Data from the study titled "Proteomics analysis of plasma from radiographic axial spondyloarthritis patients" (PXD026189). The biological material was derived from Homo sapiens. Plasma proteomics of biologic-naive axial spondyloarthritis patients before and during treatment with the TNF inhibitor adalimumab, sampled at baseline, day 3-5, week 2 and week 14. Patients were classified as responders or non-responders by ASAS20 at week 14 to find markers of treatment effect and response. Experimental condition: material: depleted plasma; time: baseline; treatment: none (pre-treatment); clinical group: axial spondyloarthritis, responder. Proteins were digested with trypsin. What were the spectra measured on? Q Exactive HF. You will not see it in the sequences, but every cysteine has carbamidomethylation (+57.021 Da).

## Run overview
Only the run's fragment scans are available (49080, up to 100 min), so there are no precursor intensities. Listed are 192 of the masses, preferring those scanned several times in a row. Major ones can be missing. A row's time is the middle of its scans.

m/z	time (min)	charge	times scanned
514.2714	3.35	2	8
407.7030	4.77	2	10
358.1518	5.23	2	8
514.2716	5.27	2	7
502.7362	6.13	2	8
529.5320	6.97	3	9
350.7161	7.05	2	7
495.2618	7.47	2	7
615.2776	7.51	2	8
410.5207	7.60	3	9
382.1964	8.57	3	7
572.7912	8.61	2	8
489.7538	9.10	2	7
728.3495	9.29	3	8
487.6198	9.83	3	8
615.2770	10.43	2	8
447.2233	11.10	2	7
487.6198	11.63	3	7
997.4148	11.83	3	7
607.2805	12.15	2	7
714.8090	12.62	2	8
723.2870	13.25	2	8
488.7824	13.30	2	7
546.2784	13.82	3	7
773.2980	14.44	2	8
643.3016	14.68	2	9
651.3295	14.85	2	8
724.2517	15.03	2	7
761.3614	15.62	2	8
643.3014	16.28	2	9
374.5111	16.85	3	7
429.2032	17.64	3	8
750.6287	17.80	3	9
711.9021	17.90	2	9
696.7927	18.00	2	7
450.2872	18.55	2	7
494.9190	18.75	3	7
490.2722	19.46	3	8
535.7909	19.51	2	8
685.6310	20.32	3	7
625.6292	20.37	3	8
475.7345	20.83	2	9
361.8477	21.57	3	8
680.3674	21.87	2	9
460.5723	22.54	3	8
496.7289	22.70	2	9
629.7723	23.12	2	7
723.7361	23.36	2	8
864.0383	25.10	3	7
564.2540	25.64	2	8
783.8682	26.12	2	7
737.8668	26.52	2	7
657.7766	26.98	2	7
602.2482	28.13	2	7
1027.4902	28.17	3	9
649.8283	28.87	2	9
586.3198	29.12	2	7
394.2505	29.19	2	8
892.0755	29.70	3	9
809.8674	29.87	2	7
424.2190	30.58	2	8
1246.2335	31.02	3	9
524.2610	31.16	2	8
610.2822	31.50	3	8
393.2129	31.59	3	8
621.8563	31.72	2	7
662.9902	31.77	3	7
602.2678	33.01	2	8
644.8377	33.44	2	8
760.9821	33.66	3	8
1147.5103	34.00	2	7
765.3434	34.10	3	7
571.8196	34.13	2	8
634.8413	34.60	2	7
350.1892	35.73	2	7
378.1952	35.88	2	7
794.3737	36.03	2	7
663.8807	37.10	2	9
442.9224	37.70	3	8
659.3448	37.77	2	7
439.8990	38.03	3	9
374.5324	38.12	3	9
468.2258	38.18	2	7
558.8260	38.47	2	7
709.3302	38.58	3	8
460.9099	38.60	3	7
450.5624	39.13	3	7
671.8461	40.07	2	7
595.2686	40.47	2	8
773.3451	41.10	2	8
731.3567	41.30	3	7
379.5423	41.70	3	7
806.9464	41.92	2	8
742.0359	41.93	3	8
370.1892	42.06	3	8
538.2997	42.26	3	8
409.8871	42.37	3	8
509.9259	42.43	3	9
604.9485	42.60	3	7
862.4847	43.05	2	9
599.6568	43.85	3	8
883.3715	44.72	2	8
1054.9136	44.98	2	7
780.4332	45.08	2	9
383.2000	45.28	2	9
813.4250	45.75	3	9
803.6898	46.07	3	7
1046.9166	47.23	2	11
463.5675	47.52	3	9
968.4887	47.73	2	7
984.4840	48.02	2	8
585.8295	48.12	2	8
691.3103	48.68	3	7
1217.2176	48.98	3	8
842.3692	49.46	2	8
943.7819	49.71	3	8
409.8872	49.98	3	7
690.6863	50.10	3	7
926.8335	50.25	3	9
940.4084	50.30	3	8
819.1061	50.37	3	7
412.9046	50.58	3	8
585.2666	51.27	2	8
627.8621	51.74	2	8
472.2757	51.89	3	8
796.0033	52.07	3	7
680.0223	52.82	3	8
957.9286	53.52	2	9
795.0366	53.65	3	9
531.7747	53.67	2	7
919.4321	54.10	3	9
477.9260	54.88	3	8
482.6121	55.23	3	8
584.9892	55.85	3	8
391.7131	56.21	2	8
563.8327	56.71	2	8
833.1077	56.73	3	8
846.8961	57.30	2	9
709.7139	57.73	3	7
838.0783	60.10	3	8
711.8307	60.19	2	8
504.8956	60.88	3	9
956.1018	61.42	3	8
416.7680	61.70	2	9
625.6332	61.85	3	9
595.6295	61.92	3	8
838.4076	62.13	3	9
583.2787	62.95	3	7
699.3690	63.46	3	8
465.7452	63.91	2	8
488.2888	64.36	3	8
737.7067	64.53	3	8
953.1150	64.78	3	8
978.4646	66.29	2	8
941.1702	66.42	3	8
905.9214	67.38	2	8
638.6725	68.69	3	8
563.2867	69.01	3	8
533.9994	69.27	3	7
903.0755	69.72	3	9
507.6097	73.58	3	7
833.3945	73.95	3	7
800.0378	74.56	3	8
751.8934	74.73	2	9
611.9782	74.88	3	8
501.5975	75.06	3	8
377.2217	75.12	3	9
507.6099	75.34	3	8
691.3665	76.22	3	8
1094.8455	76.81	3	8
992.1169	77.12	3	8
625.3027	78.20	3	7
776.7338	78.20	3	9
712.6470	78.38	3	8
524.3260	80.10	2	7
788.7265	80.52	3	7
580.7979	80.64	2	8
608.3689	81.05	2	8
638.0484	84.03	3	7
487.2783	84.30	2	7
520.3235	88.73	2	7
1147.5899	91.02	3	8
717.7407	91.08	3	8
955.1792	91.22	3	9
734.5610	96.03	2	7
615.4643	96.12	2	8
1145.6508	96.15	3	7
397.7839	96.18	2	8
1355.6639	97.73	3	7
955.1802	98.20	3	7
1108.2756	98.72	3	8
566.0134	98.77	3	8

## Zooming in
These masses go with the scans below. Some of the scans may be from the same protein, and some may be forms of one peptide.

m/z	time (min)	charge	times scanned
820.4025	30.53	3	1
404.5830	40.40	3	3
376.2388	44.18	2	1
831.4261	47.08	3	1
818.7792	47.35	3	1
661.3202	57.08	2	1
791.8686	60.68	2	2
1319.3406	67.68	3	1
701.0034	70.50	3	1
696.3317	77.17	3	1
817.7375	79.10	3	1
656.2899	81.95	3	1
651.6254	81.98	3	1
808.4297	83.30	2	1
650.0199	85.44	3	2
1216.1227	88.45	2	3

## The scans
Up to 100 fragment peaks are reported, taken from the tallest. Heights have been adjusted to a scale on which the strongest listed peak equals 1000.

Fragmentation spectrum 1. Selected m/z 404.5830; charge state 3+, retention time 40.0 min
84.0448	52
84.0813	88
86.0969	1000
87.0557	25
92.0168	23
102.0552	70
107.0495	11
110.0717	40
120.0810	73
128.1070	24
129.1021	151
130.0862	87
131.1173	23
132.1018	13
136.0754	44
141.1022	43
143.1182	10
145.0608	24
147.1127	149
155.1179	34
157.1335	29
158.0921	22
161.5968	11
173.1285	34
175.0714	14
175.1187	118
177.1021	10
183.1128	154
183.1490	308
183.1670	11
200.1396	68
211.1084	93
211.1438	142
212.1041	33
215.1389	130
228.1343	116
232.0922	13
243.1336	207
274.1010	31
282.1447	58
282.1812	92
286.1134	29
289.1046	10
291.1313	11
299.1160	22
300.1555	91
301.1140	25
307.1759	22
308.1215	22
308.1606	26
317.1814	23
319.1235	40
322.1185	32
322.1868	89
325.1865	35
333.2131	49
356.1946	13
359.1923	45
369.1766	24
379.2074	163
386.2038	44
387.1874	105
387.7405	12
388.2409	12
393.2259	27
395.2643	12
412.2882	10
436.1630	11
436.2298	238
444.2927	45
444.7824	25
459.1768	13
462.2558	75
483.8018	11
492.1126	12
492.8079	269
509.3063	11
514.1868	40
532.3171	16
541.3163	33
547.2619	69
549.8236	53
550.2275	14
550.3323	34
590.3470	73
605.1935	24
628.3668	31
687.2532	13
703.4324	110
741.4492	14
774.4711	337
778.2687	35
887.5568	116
ID: INPLALKESVK
Match probability: 99%
From: Apolipoprotein B-100 (APOB, P04114)
Ions assigned: 84.0448 E-H2O immonium | 84.0813 K-NH3 immonium | 86.0969 L/I immonium | 87.0557 N immonium | 102.0552 E immonium | 129.1021 y1-H2O | 130.0862 y1-NH3 | 147.1127 y1 | 183.1490 int. PL-CO | 200.1396 a2 | 211.1084 b2-NH3 | 211.1438 int. PL | 212.1041 int. NP | 228.1343 b2 | 282.1812 int. PLA | 307.1759 b3-H2O | 308.1606 b3-NH3 | 325.1865 b3 | 333.2131 y3 | 387.7405 y7^2 | 388.2409 y7^2 iso1 | 395.2643 int. PLAL | 462.2558 y4 | 483.8018 y9-H2O^2 | 492.8079 y9^2 | 509.3063 b5 | 541.3163 y10-NH3^2 | 549.8236 y10^2 | 590.3470 y5 | 703.4324 y6 | 774.4711 y7 | 887.5568 y8

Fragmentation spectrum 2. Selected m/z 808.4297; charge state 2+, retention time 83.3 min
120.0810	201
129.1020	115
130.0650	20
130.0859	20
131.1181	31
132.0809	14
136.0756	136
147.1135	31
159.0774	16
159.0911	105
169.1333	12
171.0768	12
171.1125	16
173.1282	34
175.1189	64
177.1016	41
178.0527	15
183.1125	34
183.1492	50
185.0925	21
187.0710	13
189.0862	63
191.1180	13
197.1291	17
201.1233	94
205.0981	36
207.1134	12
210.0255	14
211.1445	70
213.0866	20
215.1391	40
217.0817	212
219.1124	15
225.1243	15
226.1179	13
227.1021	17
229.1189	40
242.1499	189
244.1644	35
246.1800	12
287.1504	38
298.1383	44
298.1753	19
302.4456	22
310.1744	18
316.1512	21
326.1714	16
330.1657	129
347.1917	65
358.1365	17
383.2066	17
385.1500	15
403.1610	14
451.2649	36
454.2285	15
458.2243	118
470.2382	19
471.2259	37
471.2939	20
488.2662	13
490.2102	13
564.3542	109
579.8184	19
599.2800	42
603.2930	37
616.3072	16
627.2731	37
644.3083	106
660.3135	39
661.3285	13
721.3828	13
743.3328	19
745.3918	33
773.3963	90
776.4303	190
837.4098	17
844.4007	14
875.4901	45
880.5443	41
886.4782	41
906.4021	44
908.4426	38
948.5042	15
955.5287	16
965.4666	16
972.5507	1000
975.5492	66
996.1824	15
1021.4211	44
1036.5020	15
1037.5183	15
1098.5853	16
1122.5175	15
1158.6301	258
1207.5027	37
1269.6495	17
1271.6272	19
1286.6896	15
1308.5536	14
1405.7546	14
ID: SELQWPVPDIYLR
Match probability: 99%
From: Apolipoprotein B-100 (APOB, P04114)
Ions assigned: 136.0756 Y immonium | 159.0911 W immonium | 169.1333 int. PV-CO | 175.1189 y1 | 185.0925 int. PD-CO | 189.0862 a2 | 197.1291 int. PV | 201.1233 int. DI-CO | 213.0866 int. PD | 217.0817 b2 | 229.1189 int. DI | 242.1499 int. LQ | 326.1714 int. PDI | 330.1657 b3 | 383.2066 int. WPV | 451.2649 y3 | 458.2243 b4 | 564.3542 y4 | 579.8184 y9^2 | 616.3072 a5 | 627.2731 b5-NH3 | 644.3083 b5 | 776.4303 y6 | 875.4901 y7 | 955.5287 y8-NH3 | 972.5507 y8 | 1158.6301 y9 | 1286.6896 y10

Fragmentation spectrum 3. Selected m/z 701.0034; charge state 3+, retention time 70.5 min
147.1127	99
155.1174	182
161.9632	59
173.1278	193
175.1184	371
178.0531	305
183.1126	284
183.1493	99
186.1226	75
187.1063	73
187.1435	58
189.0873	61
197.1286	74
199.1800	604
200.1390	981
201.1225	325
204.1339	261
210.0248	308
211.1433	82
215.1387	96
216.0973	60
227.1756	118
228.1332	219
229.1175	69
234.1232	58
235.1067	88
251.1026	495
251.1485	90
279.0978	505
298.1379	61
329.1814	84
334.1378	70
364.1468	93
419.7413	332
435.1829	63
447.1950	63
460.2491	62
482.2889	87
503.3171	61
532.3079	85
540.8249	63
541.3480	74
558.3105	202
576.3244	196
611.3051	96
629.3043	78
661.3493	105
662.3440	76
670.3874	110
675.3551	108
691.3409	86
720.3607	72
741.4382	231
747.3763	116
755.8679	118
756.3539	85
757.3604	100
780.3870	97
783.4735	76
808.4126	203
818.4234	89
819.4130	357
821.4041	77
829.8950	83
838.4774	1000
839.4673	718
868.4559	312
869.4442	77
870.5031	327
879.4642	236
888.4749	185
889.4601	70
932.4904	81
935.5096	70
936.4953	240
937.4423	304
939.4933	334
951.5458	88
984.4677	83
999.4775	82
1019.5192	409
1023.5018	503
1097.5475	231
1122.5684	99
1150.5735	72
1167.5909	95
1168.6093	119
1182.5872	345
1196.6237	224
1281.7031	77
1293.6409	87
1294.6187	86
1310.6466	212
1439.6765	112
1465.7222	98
ID: NLTDFAEQYSIQDW[+15.9949]AKR
Match probability: 75%
From: Apolipoprotein B-100 (APOB, P04114), if the peptide is right
Ions assigned: 175.1184 y1 | 200.1390 a2 | 228.1332 b2 | 329.1814 b3 | 334.1378 int. DFA | 364.1468 int. TDF | 435.1829 int. TDFA | 558.3105 y4-H2O | 576.3244 y4 | 691.3409 y5 | 755.8679 y12^2 | 819.4130 y6 | 932.4904 y7 | 937.4423 y15^2 | 1019.5192 y8 | 1182.5872 y9 | 1310.6466 y10 | 1439.6765 y11

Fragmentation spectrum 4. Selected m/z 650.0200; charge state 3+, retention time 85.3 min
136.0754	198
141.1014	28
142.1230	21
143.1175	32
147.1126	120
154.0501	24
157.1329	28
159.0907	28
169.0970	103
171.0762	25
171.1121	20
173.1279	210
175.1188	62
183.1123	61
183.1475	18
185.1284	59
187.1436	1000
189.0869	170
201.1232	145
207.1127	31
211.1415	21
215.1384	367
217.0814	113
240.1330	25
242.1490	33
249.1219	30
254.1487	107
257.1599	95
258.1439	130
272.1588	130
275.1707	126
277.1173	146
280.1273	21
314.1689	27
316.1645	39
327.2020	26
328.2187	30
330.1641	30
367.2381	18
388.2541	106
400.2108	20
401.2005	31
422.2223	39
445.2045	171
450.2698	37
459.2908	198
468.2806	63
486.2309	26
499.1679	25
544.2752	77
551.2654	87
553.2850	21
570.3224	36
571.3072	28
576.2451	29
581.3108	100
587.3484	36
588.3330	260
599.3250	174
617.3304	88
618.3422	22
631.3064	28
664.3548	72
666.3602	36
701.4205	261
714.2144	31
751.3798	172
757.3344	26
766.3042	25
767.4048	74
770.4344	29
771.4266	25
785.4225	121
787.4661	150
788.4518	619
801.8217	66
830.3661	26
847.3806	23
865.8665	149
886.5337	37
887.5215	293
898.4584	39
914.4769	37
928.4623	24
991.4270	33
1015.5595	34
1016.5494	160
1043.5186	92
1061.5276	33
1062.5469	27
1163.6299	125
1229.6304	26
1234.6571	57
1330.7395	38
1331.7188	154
ID: TILGTMPAFEVSLQ[+0.9840]ALQK
Match probability: 99%
From: Apolipoprotein B-100 (APOB, P04114)
Ions assigned: 141.1014 int. PA-CO | 143.1175 int. LG-CO | 147.1126 y1 | 157.1329 int. AL-CO | 169.0970 int. PA | 171.1121 int. LG | 173.1279 int. SL-CO | 183.1123 int. SL-H2O | 185.1284 int. AL | 187.1436 a2 | 201.1232 int. SL | 215.1384 b2 | 242.1490 int. LQ | 249.1219 int. FE-CO | 254.1487 int. LGT-H2O | 257.1599 y2-H2O | 258.1439 y2-NH3 | 272.1588 int. LGT | 275.1707 y2 | 277.1173 int. FE | 314.1689 int. LQ[+0.9840]A | 316.1645 int. PAF | 328.2187 b3 | 330.1641 int. SLQ[+0.9840] | 367.2381 b4-H2O | 388.2541 y3 | 401.2005 int. SLQ[+0.9840]A | 445.2045 int. PAFE | 459.2908 y4 | 468.2806 b5-H2O | 544.2752 int. PAFEV | 571.3072 y5-NH3 | 588.3330 y5 | 599.3250 b6-H2O | 617.3304 b6 | 631.3064 int. PAFEVS | 666.3602 y12^2 | 701.4205 y6 | 767.4048 b8-H2O | 770.4344 y7-H2O | 771.4266 y7-NH3 | 785.4225 b8 | 788.4518 y7 | 887.5215 y8 | 914.4769 b9-H2O | 1016.5494 y9 | 1043.5186 b10-H2O | 1061.5276 b10 | 1163.6299 y10 | 1229.6304 b12-H2O | 1234.6571 y11 | 1331.7188 y12

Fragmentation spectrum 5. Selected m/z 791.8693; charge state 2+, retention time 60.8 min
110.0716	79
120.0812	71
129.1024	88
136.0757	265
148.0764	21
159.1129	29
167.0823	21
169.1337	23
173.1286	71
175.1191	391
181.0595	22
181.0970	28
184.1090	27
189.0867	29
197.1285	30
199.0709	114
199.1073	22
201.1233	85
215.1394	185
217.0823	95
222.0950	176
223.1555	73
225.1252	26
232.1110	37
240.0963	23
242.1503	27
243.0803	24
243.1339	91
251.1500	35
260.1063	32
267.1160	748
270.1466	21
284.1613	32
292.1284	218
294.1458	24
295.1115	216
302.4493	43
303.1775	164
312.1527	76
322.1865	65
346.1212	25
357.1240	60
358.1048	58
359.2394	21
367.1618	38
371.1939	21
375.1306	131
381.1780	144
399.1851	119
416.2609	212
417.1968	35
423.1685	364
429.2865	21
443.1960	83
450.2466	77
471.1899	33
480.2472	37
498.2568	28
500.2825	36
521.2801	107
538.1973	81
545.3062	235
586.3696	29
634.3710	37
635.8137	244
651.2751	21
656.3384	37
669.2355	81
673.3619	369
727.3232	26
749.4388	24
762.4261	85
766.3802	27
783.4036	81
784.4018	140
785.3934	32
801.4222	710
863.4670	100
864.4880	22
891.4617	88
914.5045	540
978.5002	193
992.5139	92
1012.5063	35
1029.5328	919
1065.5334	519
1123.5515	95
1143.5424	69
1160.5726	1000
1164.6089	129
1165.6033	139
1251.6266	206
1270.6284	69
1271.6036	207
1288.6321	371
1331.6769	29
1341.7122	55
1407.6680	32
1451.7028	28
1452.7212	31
ID: MYQMDIQQELQR
Match probability: 99%
From: Apolipoprotein B-100 (APOB, P04114)
Ions assigned: 136.0757 Y immonium | 175.1191 y1 | 215.1394 int. EL-CO | 225.1252 int. EL-H2O | 232.1110 int. QM-CO | 242.1503 int. IQ | 243.1339 int. EL | 260.1063 int. QM | 267.1160 a2 | 292.1284 int. YQ | 295.1115 b2 | 303.1775 y2 | 371.1939 int. QEL | 375.1306 int. QMD | 416.2609 y3 | 423.1685 b3 | 538.1973 int. YQMD | 545.3062 y4 | 635.8137 y10-H2O^2 | 656.3384 y5-NH3 | 669.2355 b5 | 673.3619 y5 | 783.4036 y6-H2O | 784.4018 y6-NH3 | 801.4222 y6 | 914.5045 y7 | 1012.5063 y8-NH3 | 1029.5328 y8 | 1143.5424 y9-NH3 | 1160.5726 y9 | 1270.6284 y10-H2O | 1271.6036 y10-NH3 | 1288.6321 y10 | 1451.7028 y11
Further peaks fit a co-eluting peptide: ESISVSSEQLAQFR (2+), giving 217.0823 b2 | 322.1865 y2 | 417.1968 b4 | 450.2466 y3 | 521.2801 y4 | 634.3710 y5 | 762.4261 y6 | 978.5002 y8 | 1065.5334 y9 | 1164.6089 y10 | 1251.6266 y11

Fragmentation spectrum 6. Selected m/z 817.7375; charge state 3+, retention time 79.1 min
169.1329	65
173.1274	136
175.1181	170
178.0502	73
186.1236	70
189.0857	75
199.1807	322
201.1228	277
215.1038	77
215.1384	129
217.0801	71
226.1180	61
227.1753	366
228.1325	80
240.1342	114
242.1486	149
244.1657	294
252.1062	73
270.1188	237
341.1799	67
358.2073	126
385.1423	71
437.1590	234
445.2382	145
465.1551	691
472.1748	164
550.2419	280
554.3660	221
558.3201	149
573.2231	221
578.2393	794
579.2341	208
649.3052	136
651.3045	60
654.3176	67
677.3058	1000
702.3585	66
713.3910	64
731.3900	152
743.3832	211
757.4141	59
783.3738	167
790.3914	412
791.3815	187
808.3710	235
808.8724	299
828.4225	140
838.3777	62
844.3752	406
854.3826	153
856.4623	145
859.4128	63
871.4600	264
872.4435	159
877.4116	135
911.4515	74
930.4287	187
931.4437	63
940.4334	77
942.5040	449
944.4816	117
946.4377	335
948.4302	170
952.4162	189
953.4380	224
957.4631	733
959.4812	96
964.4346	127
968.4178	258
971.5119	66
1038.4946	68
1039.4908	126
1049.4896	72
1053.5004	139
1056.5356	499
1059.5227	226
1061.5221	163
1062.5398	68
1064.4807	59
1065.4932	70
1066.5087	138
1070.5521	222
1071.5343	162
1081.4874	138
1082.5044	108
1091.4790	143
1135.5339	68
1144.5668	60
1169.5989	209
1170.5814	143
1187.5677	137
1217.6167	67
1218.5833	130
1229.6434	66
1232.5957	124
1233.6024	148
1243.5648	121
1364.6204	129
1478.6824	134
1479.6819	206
ID: GESKLEVLN[+0.9840]FDFQANAQLSNPK as its M+1 isotope
Match probability: 70%
Alternatives: GESKLEVLN[+0.9840]FDFQ[+0.9840]ANAQLSNPK, 20%
A deamidated peptide is hard to tell from a heavier isotope of the unmodified one.
From: Apolipoprotein B-100 (APOB, P04114)
Ions assigned (first sequence): 244.1657 y2 | 341.1799 y3-NH3 | 358.2073 y3 | 445.2382 y4 | 558.3201 y5 | 743.3832 b7 | 757.4141 y7 | 790.3914 b14^2 | 856.4623 b8 | 871.4600 y8 | 942.5040 y9 | 959.4812 y17-H2O^2 | 971.5119 b9 | 1038.4946 b19-NH3^2 | 1070.5521 y10 | 1217.6167 y11 | 1233.6024 b11

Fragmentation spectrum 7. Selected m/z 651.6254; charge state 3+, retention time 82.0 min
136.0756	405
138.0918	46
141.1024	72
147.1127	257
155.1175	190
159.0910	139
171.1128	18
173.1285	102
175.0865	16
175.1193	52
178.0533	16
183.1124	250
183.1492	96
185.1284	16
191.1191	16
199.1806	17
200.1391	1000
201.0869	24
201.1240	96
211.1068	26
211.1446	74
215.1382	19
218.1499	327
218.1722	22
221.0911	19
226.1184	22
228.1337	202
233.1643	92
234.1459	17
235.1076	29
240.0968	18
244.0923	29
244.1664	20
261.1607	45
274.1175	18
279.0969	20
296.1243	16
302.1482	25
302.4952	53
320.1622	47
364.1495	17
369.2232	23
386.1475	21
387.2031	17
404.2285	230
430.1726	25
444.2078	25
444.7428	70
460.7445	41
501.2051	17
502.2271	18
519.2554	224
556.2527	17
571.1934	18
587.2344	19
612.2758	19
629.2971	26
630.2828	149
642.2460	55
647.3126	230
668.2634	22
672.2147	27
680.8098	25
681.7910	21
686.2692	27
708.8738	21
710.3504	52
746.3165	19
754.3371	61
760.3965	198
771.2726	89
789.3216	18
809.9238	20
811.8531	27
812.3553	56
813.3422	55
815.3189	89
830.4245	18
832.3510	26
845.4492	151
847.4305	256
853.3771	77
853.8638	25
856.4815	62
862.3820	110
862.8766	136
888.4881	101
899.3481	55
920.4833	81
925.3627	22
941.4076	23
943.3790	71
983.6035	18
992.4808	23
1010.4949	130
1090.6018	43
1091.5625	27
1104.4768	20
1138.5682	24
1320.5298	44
ID: NLTDFAEQYSIQDWAK with an aluminium ion in place of three protons (+23.958 Da) (unlocalised)
Match probability: 90%
From: Apolipoprotein B-100 (APOB, P04114)
Ions assigned: 136.0756 Y immonium | 147.1127 y1 | 159.0910 W immonium | 200.1391 a2 | 201.1240 y2-NH3 | 211.1068 b2-NH3 | 215.1382 int. LT | 218.1499 y2 | 228.1337 b2 | 244.0923 int. QD | 364.1495 int. TDF | 387.2031 y3-NH3 | 404.2285 y3 | 430.1726 int. QDW | 444.2078 b4 | 501.2051 int. QDWA | 502.2271 y4-NH3 | 519.2554 y4 | 629.2971 y5-H2O | 630.2828 y5-NH3 | 647.3126 y5 | 681.7910 y11^2 | 760.3965 y6 | 815.3189 b7 | 847.4305 y7 | 925.3627 b8-H2O | 943.3790 b8 | 992.4808 y8-H2O | 1010.4949 y8

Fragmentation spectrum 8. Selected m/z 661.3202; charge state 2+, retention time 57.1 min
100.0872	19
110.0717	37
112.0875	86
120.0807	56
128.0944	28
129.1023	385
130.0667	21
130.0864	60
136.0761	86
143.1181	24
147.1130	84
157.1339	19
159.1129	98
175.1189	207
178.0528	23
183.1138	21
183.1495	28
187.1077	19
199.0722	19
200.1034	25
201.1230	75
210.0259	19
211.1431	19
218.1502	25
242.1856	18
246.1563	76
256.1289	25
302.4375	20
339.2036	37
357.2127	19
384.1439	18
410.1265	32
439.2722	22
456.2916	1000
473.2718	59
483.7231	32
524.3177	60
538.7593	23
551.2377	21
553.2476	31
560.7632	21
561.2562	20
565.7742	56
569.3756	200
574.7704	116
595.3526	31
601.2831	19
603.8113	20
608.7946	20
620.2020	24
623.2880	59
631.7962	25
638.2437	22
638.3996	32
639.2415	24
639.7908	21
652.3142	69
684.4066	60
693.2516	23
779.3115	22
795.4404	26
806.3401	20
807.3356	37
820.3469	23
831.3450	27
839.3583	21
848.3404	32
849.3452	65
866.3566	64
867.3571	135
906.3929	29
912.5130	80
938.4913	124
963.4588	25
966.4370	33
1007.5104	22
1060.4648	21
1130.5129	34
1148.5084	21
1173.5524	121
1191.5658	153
ID: DLKVEDIPLAR, carrying an iron(III) ion in place of three protons (+52.911 Da) at an undetermined site
Match probability: 90%
From: Apolipoprotein B-100 (APOB, P04114)
Ions assigned: 112.0875 R-NH3 immonium | 175.1189 y1 | 246.1563 y2 | 339.2036 int. KVE-H2O | 357.2127 int. KVE | 410.1265 b3 | 439.2722 y4-NH3 | 456.2916 y4 | 569.3756 y5 | 638.2437 b5 | 652.3142 precursor-H2O^2 | 684.4066 y6 | 795.4404 y7-H2O | 848.3404 b7-H2O | 866.3566 b7 | 912.5130 y8 | 1130.5129 b10-NH3

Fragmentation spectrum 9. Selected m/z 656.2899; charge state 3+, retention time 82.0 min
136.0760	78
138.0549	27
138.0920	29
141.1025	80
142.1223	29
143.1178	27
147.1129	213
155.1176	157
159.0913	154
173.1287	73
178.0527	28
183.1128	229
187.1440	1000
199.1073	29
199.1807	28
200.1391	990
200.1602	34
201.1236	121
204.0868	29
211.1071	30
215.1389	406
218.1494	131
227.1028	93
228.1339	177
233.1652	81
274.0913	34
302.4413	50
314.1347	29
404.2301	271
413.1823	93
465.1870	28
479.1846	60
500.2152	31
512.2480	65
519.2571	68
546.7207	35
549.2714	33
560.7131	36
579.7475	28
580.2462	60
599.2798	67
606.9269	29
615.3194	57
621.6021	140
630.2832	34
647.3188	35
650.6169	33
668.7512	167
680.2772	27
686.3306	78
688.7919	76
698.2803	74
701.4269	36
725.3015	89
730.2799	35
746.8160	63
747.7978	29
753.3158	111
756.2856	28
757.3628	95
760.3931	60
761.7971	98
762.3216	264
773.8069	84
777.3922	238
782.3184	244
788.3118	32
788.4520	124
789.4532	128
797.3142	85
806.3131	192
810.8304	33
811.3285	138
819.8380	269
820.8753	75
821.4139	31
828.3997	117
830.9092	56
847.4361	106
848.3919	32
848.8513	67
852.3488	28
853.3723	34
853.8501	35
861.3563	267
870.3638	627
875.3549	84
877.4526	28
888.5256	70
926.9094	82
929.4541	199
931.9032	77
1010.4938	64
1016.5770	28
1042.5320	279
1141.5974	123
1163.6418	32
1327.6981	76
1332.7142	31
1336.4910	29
Against scan 7, the neutral mass is about 13.99 Da heavier. The peaks in common include that scan's y1, y2, y3, y4, y5, y6, y7 and y8. Moved by the same mass, divided by the ion's charge: scan 7's y11^2 to 688.7919.
ID: NLTDFAEQYSIQDWAK plus a potassium ion in place of a proton (+37.956 Da), site not determined
Match probability: 90%
From: Apolipoprotein B-100 (APOB, P04114)
Ions assigned: 136.0760 Y immonium | 147.1129 y1 | 159.0913 W immonium | 200.1391 a2 | 201.1236 y2-NH3 | 211.1071 b2-NH3 | 218.1494 y2 | 228.1339 b2 | 404.2301 y3 | 519.2571 y4 | 630.2832 y5-NH3 | 647.3188 y5 | 650.6169 precursor-NH3^3 | 680.2772 y11-NH3^2 | 688.7919 y11^2 | 753.3158 y12-H2O^2 | 760.3931 y6 | 762.3216 y12^2 | 810.8304 y13-H2O^2 | 811.3285 y13-NH3^2 | 819.8380 y13^2 | 847.4361 y7 | 861.3563 y14-H2O^2 | 870.3638 y14^2 | 926.9094 y15^2 | 1010.4938 y8

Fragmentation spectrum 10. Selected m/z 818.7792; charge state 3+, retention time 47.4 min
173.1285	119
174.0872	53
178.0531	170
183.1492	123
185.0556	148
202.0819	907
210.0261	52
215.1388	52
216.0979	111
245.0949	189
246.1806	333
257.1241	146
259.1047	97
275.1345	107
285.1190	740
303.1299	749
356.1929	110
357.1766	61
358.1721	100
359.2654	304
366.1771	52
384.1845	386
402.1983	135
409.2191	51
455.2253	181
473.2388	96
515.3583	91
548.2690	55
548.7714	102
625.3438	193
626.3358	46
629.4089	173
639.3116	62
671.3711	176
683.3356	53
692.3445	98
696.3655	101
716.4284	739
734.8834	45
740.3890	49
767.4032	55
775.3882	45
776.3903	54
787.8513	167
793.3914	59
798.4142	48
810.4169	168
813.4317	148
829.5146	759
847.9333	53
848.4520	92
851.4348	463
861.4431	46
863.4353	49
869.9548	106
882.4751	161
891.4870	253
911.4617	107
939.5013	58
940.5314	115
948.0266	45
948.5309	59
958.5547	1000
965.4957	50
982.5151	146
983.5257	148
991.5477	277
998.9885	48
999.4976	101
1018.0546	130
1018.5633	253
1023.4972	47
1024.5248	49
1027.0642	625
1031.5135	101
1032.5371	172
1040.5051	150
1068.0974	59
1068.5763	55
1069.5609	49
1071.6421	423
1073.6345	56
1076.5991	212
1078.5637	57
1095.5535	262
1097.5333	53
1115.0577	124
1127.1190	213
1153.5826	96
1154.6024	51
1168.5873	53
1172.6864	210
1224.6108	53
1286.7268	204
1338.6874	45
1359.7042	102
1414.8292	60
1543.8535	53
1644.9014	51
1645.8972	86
ID: SNTVASLHTEKNTLELSNGVIVK
Match probability: 99%
From: Apolipoprotein B-100 (APOB, P04114)
Ions assigned: 174.0872 a2 | 185.0556 b2-NH3 | 202.0819 b2 | 215.1388 int. TL | 216.0979 int. NT | 246.1806 y2 | 259.1047 int. SNG | 275.1345 a3 | 285.1190 b3-H2O | 303.1299 b3 | 358.1721 int. SNGV | 359.2654 y3 | 384.1845 b4-H2O | 402.1983 b4 | 409.2191 int. ASLH | 455.2253 b5-H2O | 473.2388 b5 | 515.3583 y5 | 629.4089 y6 | 683.3356 b13-H2O^2 | 692.3445 b13^2 | 716.4284 y7 | 740.3890 b14-NH3^2 | 793.3914 b8-NH3 | 810.4169 b8 | 829.5146 y8 | 861.4431 b16-NH3^2 | 869.9548 b16^2 | 882.4751 y16-H2O^2 | 891.4870 y16^2 | 911.4617 b9 | 940.5314 y9-H2O | 948.0266 y17^2 | 948.5309 y17^2 iso1 | 958.5547 y9 | 991.5477 y18^2 | 998.9885 b19^2 | 999.4976 b19^2 iso1 | 1018.0546 y19-H2O^2 | 1018.5633 y19-NH3^2 | 1027.0642 y19^2 | 1040.5051 b10 | 1068.0974 y20-NH3^2 | 1071.6421 y10 | 1076.5991 y20^2 | 1127.1190 y21^2 | 1154.6024 b22^2 | 1168.5873 b11 | 1172.6864 y11 | 1286.7268 y12 | 1414.8292 y13 | 1543.8535 y14 | 1644.9014 y15 | 1645.8972 y15 iso1

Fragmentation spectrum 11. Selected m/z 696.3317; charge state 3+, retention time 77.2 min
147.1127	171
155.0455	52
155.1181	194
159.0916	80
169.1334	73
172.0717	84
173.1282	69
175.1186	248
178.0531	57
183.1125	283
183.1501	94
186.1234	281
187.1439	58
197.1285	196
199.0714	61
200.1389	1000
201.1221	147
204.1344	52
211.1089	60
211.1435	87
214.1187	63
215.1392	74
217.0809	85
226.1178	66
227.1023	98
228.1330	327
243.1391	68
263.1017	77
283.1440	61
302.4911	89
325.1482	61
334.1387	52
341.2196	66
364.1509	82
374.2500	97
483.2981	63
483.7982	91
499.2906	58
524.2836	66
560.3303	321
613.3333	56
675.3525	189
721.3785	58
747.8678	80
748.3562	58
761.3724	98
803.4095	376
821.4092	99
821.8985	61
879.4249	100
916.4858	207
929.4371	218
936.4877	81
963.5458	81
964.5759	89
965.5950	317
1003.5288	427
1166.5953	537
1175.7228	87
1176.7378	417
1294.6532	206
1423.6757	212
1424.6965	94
ID: N[+0.9840]LTDFAEQYSIQDWAKR as its M+1 isotope
Match probability: 80%
Alternatives: NLTDFAEQ[+0.9840]YSIQDWAKR as its M+1 isotope, 10%
From: Apolipoprotein B-100 (APOB, P04114)
Ions assigned (first sequence): 159.0916 W immonium | 175.1186 y1 | 201.1221 a2 | 211.1089 b2-H2O | 334.1387 int. DFA | 364.1509 int. TDF | 374.2500 y3 | 560.3303 y4 | 675.3525 y5 | 747.8678 y12^2 | 803.4095 y6 | 821.4092 y13^2 | 916.4858 y7 | 929.4371 y15^2 | 1003.5288 y8 | 1166.5953 y9 | 1294.6532 y10 | 1423.6757 y11

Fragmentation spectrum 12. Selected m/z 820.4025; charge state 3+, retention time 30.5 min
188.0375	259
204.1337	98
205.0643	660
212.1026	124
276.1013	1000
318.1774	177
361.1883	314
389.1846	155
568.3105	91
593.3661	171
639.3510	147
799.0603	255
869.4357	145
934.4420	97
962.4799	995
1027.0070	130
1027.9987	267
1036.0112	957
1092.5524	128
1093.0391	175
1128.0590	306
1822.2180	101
ID: GM[+15.9949]ALFGEGKAEFTGRHDAHLNGK
Match probability: 90%
From: Apolipoprotein B-100 (APOB, P04114)
Ions assigned: 204.1337 y2 | 205.0643 b2 | 212.1026 b3-CH4SO | 276.1013 b3 | 318.1774 y3 | 361.1883 a4 | 389.1846 b4 | 568.3105 y5 | 639.3510 y6 | 869.4357 y16^2 | 962.4799 y18^2 | 1027.0070 y19-H2O^2 | 1036.0112 y19^2 | 1092.5524 y20^2 | 1128.0590 y21^2

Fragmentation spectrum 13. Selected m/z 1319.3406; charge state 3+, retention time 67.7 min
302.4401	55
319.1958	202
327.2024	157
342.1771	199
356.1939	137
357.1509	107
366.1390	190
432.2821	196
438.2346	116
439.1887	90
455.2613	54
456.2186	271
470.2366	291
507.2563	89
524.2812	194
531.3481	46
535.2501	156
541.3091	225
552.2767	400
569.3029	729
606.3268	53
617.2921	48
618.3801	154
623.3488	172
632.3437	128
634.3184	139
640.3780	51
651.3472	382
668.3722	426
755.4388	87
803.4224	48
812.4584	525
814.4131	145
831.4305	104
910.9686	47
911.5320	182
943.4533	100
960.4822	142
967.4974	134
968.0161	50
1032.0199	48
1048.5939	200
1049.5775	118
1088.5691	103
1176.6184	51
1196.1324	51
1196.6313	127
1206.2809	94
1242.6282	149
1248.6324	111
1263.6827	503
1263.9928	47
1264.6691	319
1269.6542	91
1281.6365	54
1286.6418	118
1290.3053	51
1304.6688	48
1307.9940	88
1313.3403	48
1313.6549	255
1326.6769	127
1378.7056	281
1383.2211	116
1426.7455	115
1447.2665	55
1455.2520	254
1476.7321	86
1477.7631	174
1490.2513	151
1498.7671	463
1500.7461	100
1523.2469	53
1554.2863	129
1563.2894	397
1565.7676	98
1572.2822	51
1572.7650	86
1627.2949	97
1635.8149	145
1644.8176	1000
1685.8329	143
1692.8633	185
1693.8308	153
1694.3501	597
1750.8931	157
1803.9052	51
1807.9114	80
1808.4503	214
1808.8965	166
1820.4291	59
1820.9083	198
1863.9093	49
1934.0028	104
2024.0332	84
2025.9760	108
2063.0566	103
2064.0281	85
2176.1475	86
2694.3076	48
ID: VNQNLVYESGSLNFSKLEIQSQVDSQHVGHSVLTAK
Match probability: 99%
From: Apolipoprotein B-100 (APOB, P04114)
Ions assigned: 319.1958 y3 | 327.2024 int. NLV | 342.1771 b3 | 356.1939 int. QNL | 357.1509 int. NQN | 432.2821 y4 | 439.1887 b4-NH3 | 455.2613 int. QNLV | 456.2186 b4 | 470.2366 int. NQNL | 531.3481 y5 | 541.3091 a5 | 552.2767 b5-NH3 | 569.3029 b5 | 618.3801 y6 | 623.3488 y12-H2O^2 | 632.3437 y12^2 | 640.3780 a6 | 651.3472 b6-NH3 | 668.3722 b6 | 755.4388 y7 | 803.4224 y15^2 | 812.4584 y8 | 814.4131 b7-NH3 | 831.4305 b7 | 910.9686 y17^2 | 911.5320 y9 | 943.4533 b8-NH3 | 960.4822 b8 | 967.4974 y18^2 | 1032.0199 y19^2 | 1048.5939 y10 | 1088.5691 y20^2 | 1196.1324 y22^2 | 1196.6313 y22^2 iso1 | 1263.6827 y12 | 1269.6542 y23^2 | 1286.6418 b12-H2O | 1304.6688 b12 | 1313.3403 precursor-H2O^3 | 1313.6549 precursor-NH3^3 | 1326.6769 y24^2 | 1378.7056 y13 | 1383.2211 y25^2 | 1426.7455 y26^2 | 1455.2520 y27^2 | 1477.7631 y14 | 1490.2513 y28-NH3^2 | 1498.7671 y28^2 | 1523.2469 b27^2 | 1554.2863 y29-H2O^2 | 1563.2894 y29^2 | 1565.7676 b14 | 1572.7650 b28^2 | 1635.8149 y30-H2O^2 | 1644.8176 y30^2 | 1685.8329 y31-NH3^2 | 1692.8633 y16 | 1694.3501 y31^2 | 1750.8931 y32^2 | 1803.9052 y17-NH3 | 1807.9114 y33^2 | 1820.9083 y17 | 1934.0028 y18 | 2063.0566 y19 | 2176.1475 y20

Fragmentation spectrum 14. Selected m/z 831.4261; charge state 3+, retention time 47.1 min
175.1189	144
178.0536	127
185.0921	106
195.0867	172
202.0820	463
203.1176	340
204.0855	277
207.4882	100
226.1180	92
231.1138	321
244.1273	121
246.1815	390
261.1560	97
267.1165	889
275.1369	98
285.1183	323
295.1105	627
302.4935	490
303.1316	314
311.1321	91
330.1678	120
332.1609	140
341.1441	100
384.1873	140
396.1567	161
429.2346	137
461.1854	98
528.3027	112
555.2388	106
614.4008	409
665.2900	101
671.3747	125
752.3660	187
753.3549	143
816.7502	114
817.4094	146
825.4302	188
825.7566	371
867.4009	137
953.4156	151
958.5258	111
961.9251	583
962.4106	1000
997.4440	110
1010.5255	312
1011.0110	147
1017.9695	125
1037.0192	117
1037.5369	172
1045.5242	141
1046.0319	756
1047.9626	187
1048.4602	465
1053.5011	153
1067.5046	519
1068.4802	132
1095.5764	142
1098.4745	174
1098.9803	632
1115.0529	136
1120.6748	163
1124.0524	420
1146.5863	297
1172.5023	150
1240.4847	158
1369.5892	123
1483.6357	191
ID: SNTVASLHTEKNTLELSNGVIVK, carrying a calcium ion in place of two protons (+37.947 Da) at an undetermined site
Match probability: 40%
From: Apolipoprotein B-100 (APOB, P04114), if the peptide is right
Ions assigned: 202.0820 b2 | 246.1815 y2 | 275.1369 a3 | 285.1183 b3-H2O | 303.1316 b3 | 330.1678 int. ELS | 384.1873 b4-H2O | 825.4302 precursor-H2O^3 | 825.7566 precursor-NH3^3 | 1010.5255 y18^2 | 1017.9695 b19^2 | 1037.5369 y19-NH3^2 | 1046.0319 y19^2 | 1067.5046 b20^2 | 1095.5764 y20^2 | 1115.0529 b21-H2O^2 | 1124.0524 b21^2

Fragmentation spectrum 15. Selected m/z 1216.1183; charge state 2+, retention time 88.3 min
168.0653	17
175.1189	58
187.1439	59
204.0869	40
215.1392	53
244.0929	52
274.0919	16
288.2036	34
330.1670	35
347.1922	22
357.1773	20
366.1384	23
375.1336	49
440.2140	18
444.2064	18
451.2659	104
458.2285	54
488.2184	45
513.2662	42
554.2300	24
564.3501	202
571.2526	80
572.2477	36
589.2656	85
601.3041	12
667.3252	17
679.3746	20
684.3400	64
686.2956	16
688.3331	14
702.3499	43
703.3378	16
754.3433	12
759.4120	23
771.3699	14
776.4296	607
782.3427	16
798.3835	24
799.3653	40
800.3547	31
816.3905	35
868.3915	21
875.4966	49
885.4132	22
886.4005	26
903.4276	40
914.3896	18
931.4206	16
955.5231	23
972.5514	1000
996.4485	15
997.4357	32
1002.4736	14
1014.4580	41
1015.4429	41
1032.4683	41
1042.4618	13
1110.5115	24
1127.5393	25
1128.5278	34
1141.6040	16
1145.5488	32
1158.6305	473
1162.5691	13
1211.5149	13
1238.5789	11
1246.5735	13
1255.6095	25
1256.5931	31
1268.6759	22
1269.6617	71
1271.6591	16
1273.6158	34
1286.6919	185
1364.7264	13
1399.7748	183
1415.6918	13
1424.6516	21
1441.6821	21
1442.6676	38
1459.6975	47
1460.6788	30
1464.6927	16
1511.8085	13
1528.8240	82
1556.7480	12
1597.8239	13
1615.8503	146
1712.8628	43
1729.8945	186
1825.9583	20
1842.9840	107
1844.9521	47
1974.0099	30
Compared with scan 2, the neutral mass is about 815.38 Da heavier. Recurring here: scan 2's y1, y3, y4, y6, y7, y8, y9 and y10. Moved by the same mass: that scan's b2 to 1032.4683 (b9 here), b3 to 1145.5488 (b10 here), b4 to 1273.6158 (b11 here), b5 to 1459.6975 (b12 here).
ID: TIDQMLNSELQWPVPDIYLR
Match probability: 99%
From: Apolipoprotein B-100 (APOB, P04114)
Ions assigned: 175.1189 y1 | 187.1439 a2 | 215.1392 b2 | 244.0929 int. DQ | 288.2036 y2 | 330.1670 b3 | 357.1773 int. IDQ | 375.1336 int. DQM | 440.2140 b4-H2O | 444.2064 int. LNSE | 451.2659 y3 | 458.2285 b4 | 488.2184 int. IDQM | 564.3501 y4 | 571.2526 b5-H2O | 589.2656 b5 | 679.3746 y5 | 684.3400 b6-H2O | 702.3499 b6 | 759.4120 y6-NH3 | 776.4296 y6 | 798.3835 b7-H2O | 799.3653 b7-NH3 | 816.3905 b7 | 875.4966 y7 | 885.4132 b8-H2O | 886.4005 b8-NH3 | 903.4276 b8 | 955.5231 y8-NH3 | 972.5514 y8 | 1014.4580 b9-H2O | 1015.4429 b9-NH3 | 1032.4683 b9 | 1127.5393 b10-H2O | 1128.5278 b10-NH3 | 1141.6040 y9-NH3 | 1145.5488 b10 | 1158.6305 y9 | 1255.6095 b11-H2O | 1256.5931 b11-NH3 | 1268.6759 y10-H2O | 1269.6617 y10-NH3 | 1273.6158 b11 | 1286.6919 y10 | 1399.7748 y11 | 1441.6821 b12-H2O | 1442.6676 b12-NH3 | 1459.6975 b12 | 1511.8085 y12-NH3 | 1528.8240 y12 | 1556.7480 b13 | 1597.8239 y13-H2O | 1615.8503 y13 | 1712.8628 y14-NH3 | 1729.8945 y14 | 1825.9583 y15-NH3 | 1842.9840 y15 | 1974.0099 y16

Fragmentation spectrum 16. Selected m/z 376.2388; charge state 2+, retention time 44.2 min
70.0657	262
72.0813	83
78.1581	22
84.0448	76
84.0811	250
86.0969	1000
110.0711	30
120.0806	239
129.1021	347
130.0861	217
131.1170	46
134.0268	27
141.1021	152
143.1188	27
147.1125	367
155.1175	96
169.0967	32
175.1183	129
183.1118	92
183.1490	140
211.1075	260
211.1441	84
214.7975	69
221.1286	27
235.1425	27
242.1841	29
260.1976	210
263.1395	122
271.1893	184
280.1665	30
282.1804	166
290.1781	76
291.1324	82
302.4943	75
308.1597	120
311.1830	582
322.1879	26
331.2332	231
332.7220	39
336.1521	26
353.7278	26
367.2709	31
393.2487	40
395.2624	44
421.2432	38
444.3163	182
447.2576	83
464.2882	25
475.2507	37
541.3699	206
ID: IN[-17.0265]PLALK
Match probability: 75%
From: Apolipoprotein B-100 (APOB, P04114), if the peptide is right
Ions assigned: 70.0657 P immonium | 84.0811 K-NH3 immonium | 86.0969 L/I immonium | 129.1021 y1-H2O | 130.0861 y1-NH3 | 147.1125 y1 | 183.1118 a2 | 183.1490 int. PL-CO | 211.1075 b2 | 211.1441 int. PL | 242.1841 y2-H2O | 260.1976 y2 | 271.1893 y5^2 | 280.1665 a3 | 282.1804 int. PLA | 291.1324 b3-NH3 | 308.1597 b3 | 311.1830 y6-NH3^2 | 331.2332 y3 | 393.2487 a4 | 395.2624 int. PLAL | 421.2432 b4 | 444.3163 y4 | 475.2507 b5-NH3 | 541.3699 y5

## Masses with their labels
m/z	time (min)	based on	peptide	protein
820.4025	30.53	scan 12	GM[+15.9949]ALFGEGKAEFTGRHDAHLNGK	APOB
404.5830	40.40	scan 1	INPLALKESVK	APOB
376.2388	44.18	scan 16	IN[-17.0265]PLALK (uncertain)	APOB, if the peptide is right
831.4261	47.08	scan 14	SNTVASLHTEKNTLELSNGVIVK + a calcium ion in place of two protons (+37.947 Da) (site open) (only a guess)	APOB, if the peptide is right
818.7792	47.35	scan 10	SNTVASLHTEKNTLELSNGVIVK	APOB
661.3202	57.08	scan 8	DLKVEDIPLAR, carrying an iron(III) ion in place of three protons (+52.911 Da) at an undetermined site	APOB
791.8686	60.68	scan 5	MYQMDIQQELQR	APOB
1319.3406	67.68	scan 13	VNQNLVYESGSLNFSKLEIQSQVDSQHVGHSVLTAK	APOB
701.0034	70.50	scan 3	NLTDFAEQYSIQDW[+15.9949]AKR (uncertain)	APOB, if the peptide is right
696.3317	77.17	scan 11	N[+0.9840]LTDFAEQYSIQDWAKR as its M+1 isotope (uncertain)	APOB
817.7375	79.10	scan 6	GESKLEVLN[+0.9840]FDFQANAQLSNPK as its M+1 isotope (uncertain)	APOB
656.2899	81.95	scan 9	NLTDFAEQYSIQDWAK, carrying a potassium ion in place of a proton (+37.956 Da) at an undetermined site	APOB
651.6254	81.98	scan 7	NLTDFAEQYSIQDWAK and an aluminium ion in place of three protons (+23.958 Da), position not fixed by the fragments	APOB
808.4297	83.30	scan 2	SELQWPVPDIYLR	APOB
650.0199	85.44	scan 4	TILGTMPAFEVSLQ[+0.9840]ALQK	APOB
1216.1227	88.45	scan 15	TIDQMLNSELQWPVPDIYLR	APOB

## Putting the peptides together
- Scans 1, 2, 4, 5, 6, 7, 8, 9, 10, 11, 12, 13 and 15: 12 peptides of Apolipoprotein B-100 (APOB, P04114). These scans cover residues 2523-2534, 2560-2576, 2592-2609, 2675-2705, 2797-2829, 2854-2876 and 2970-3028 of its 4563 residues. Scans 3, 14 and 16 may belong here too.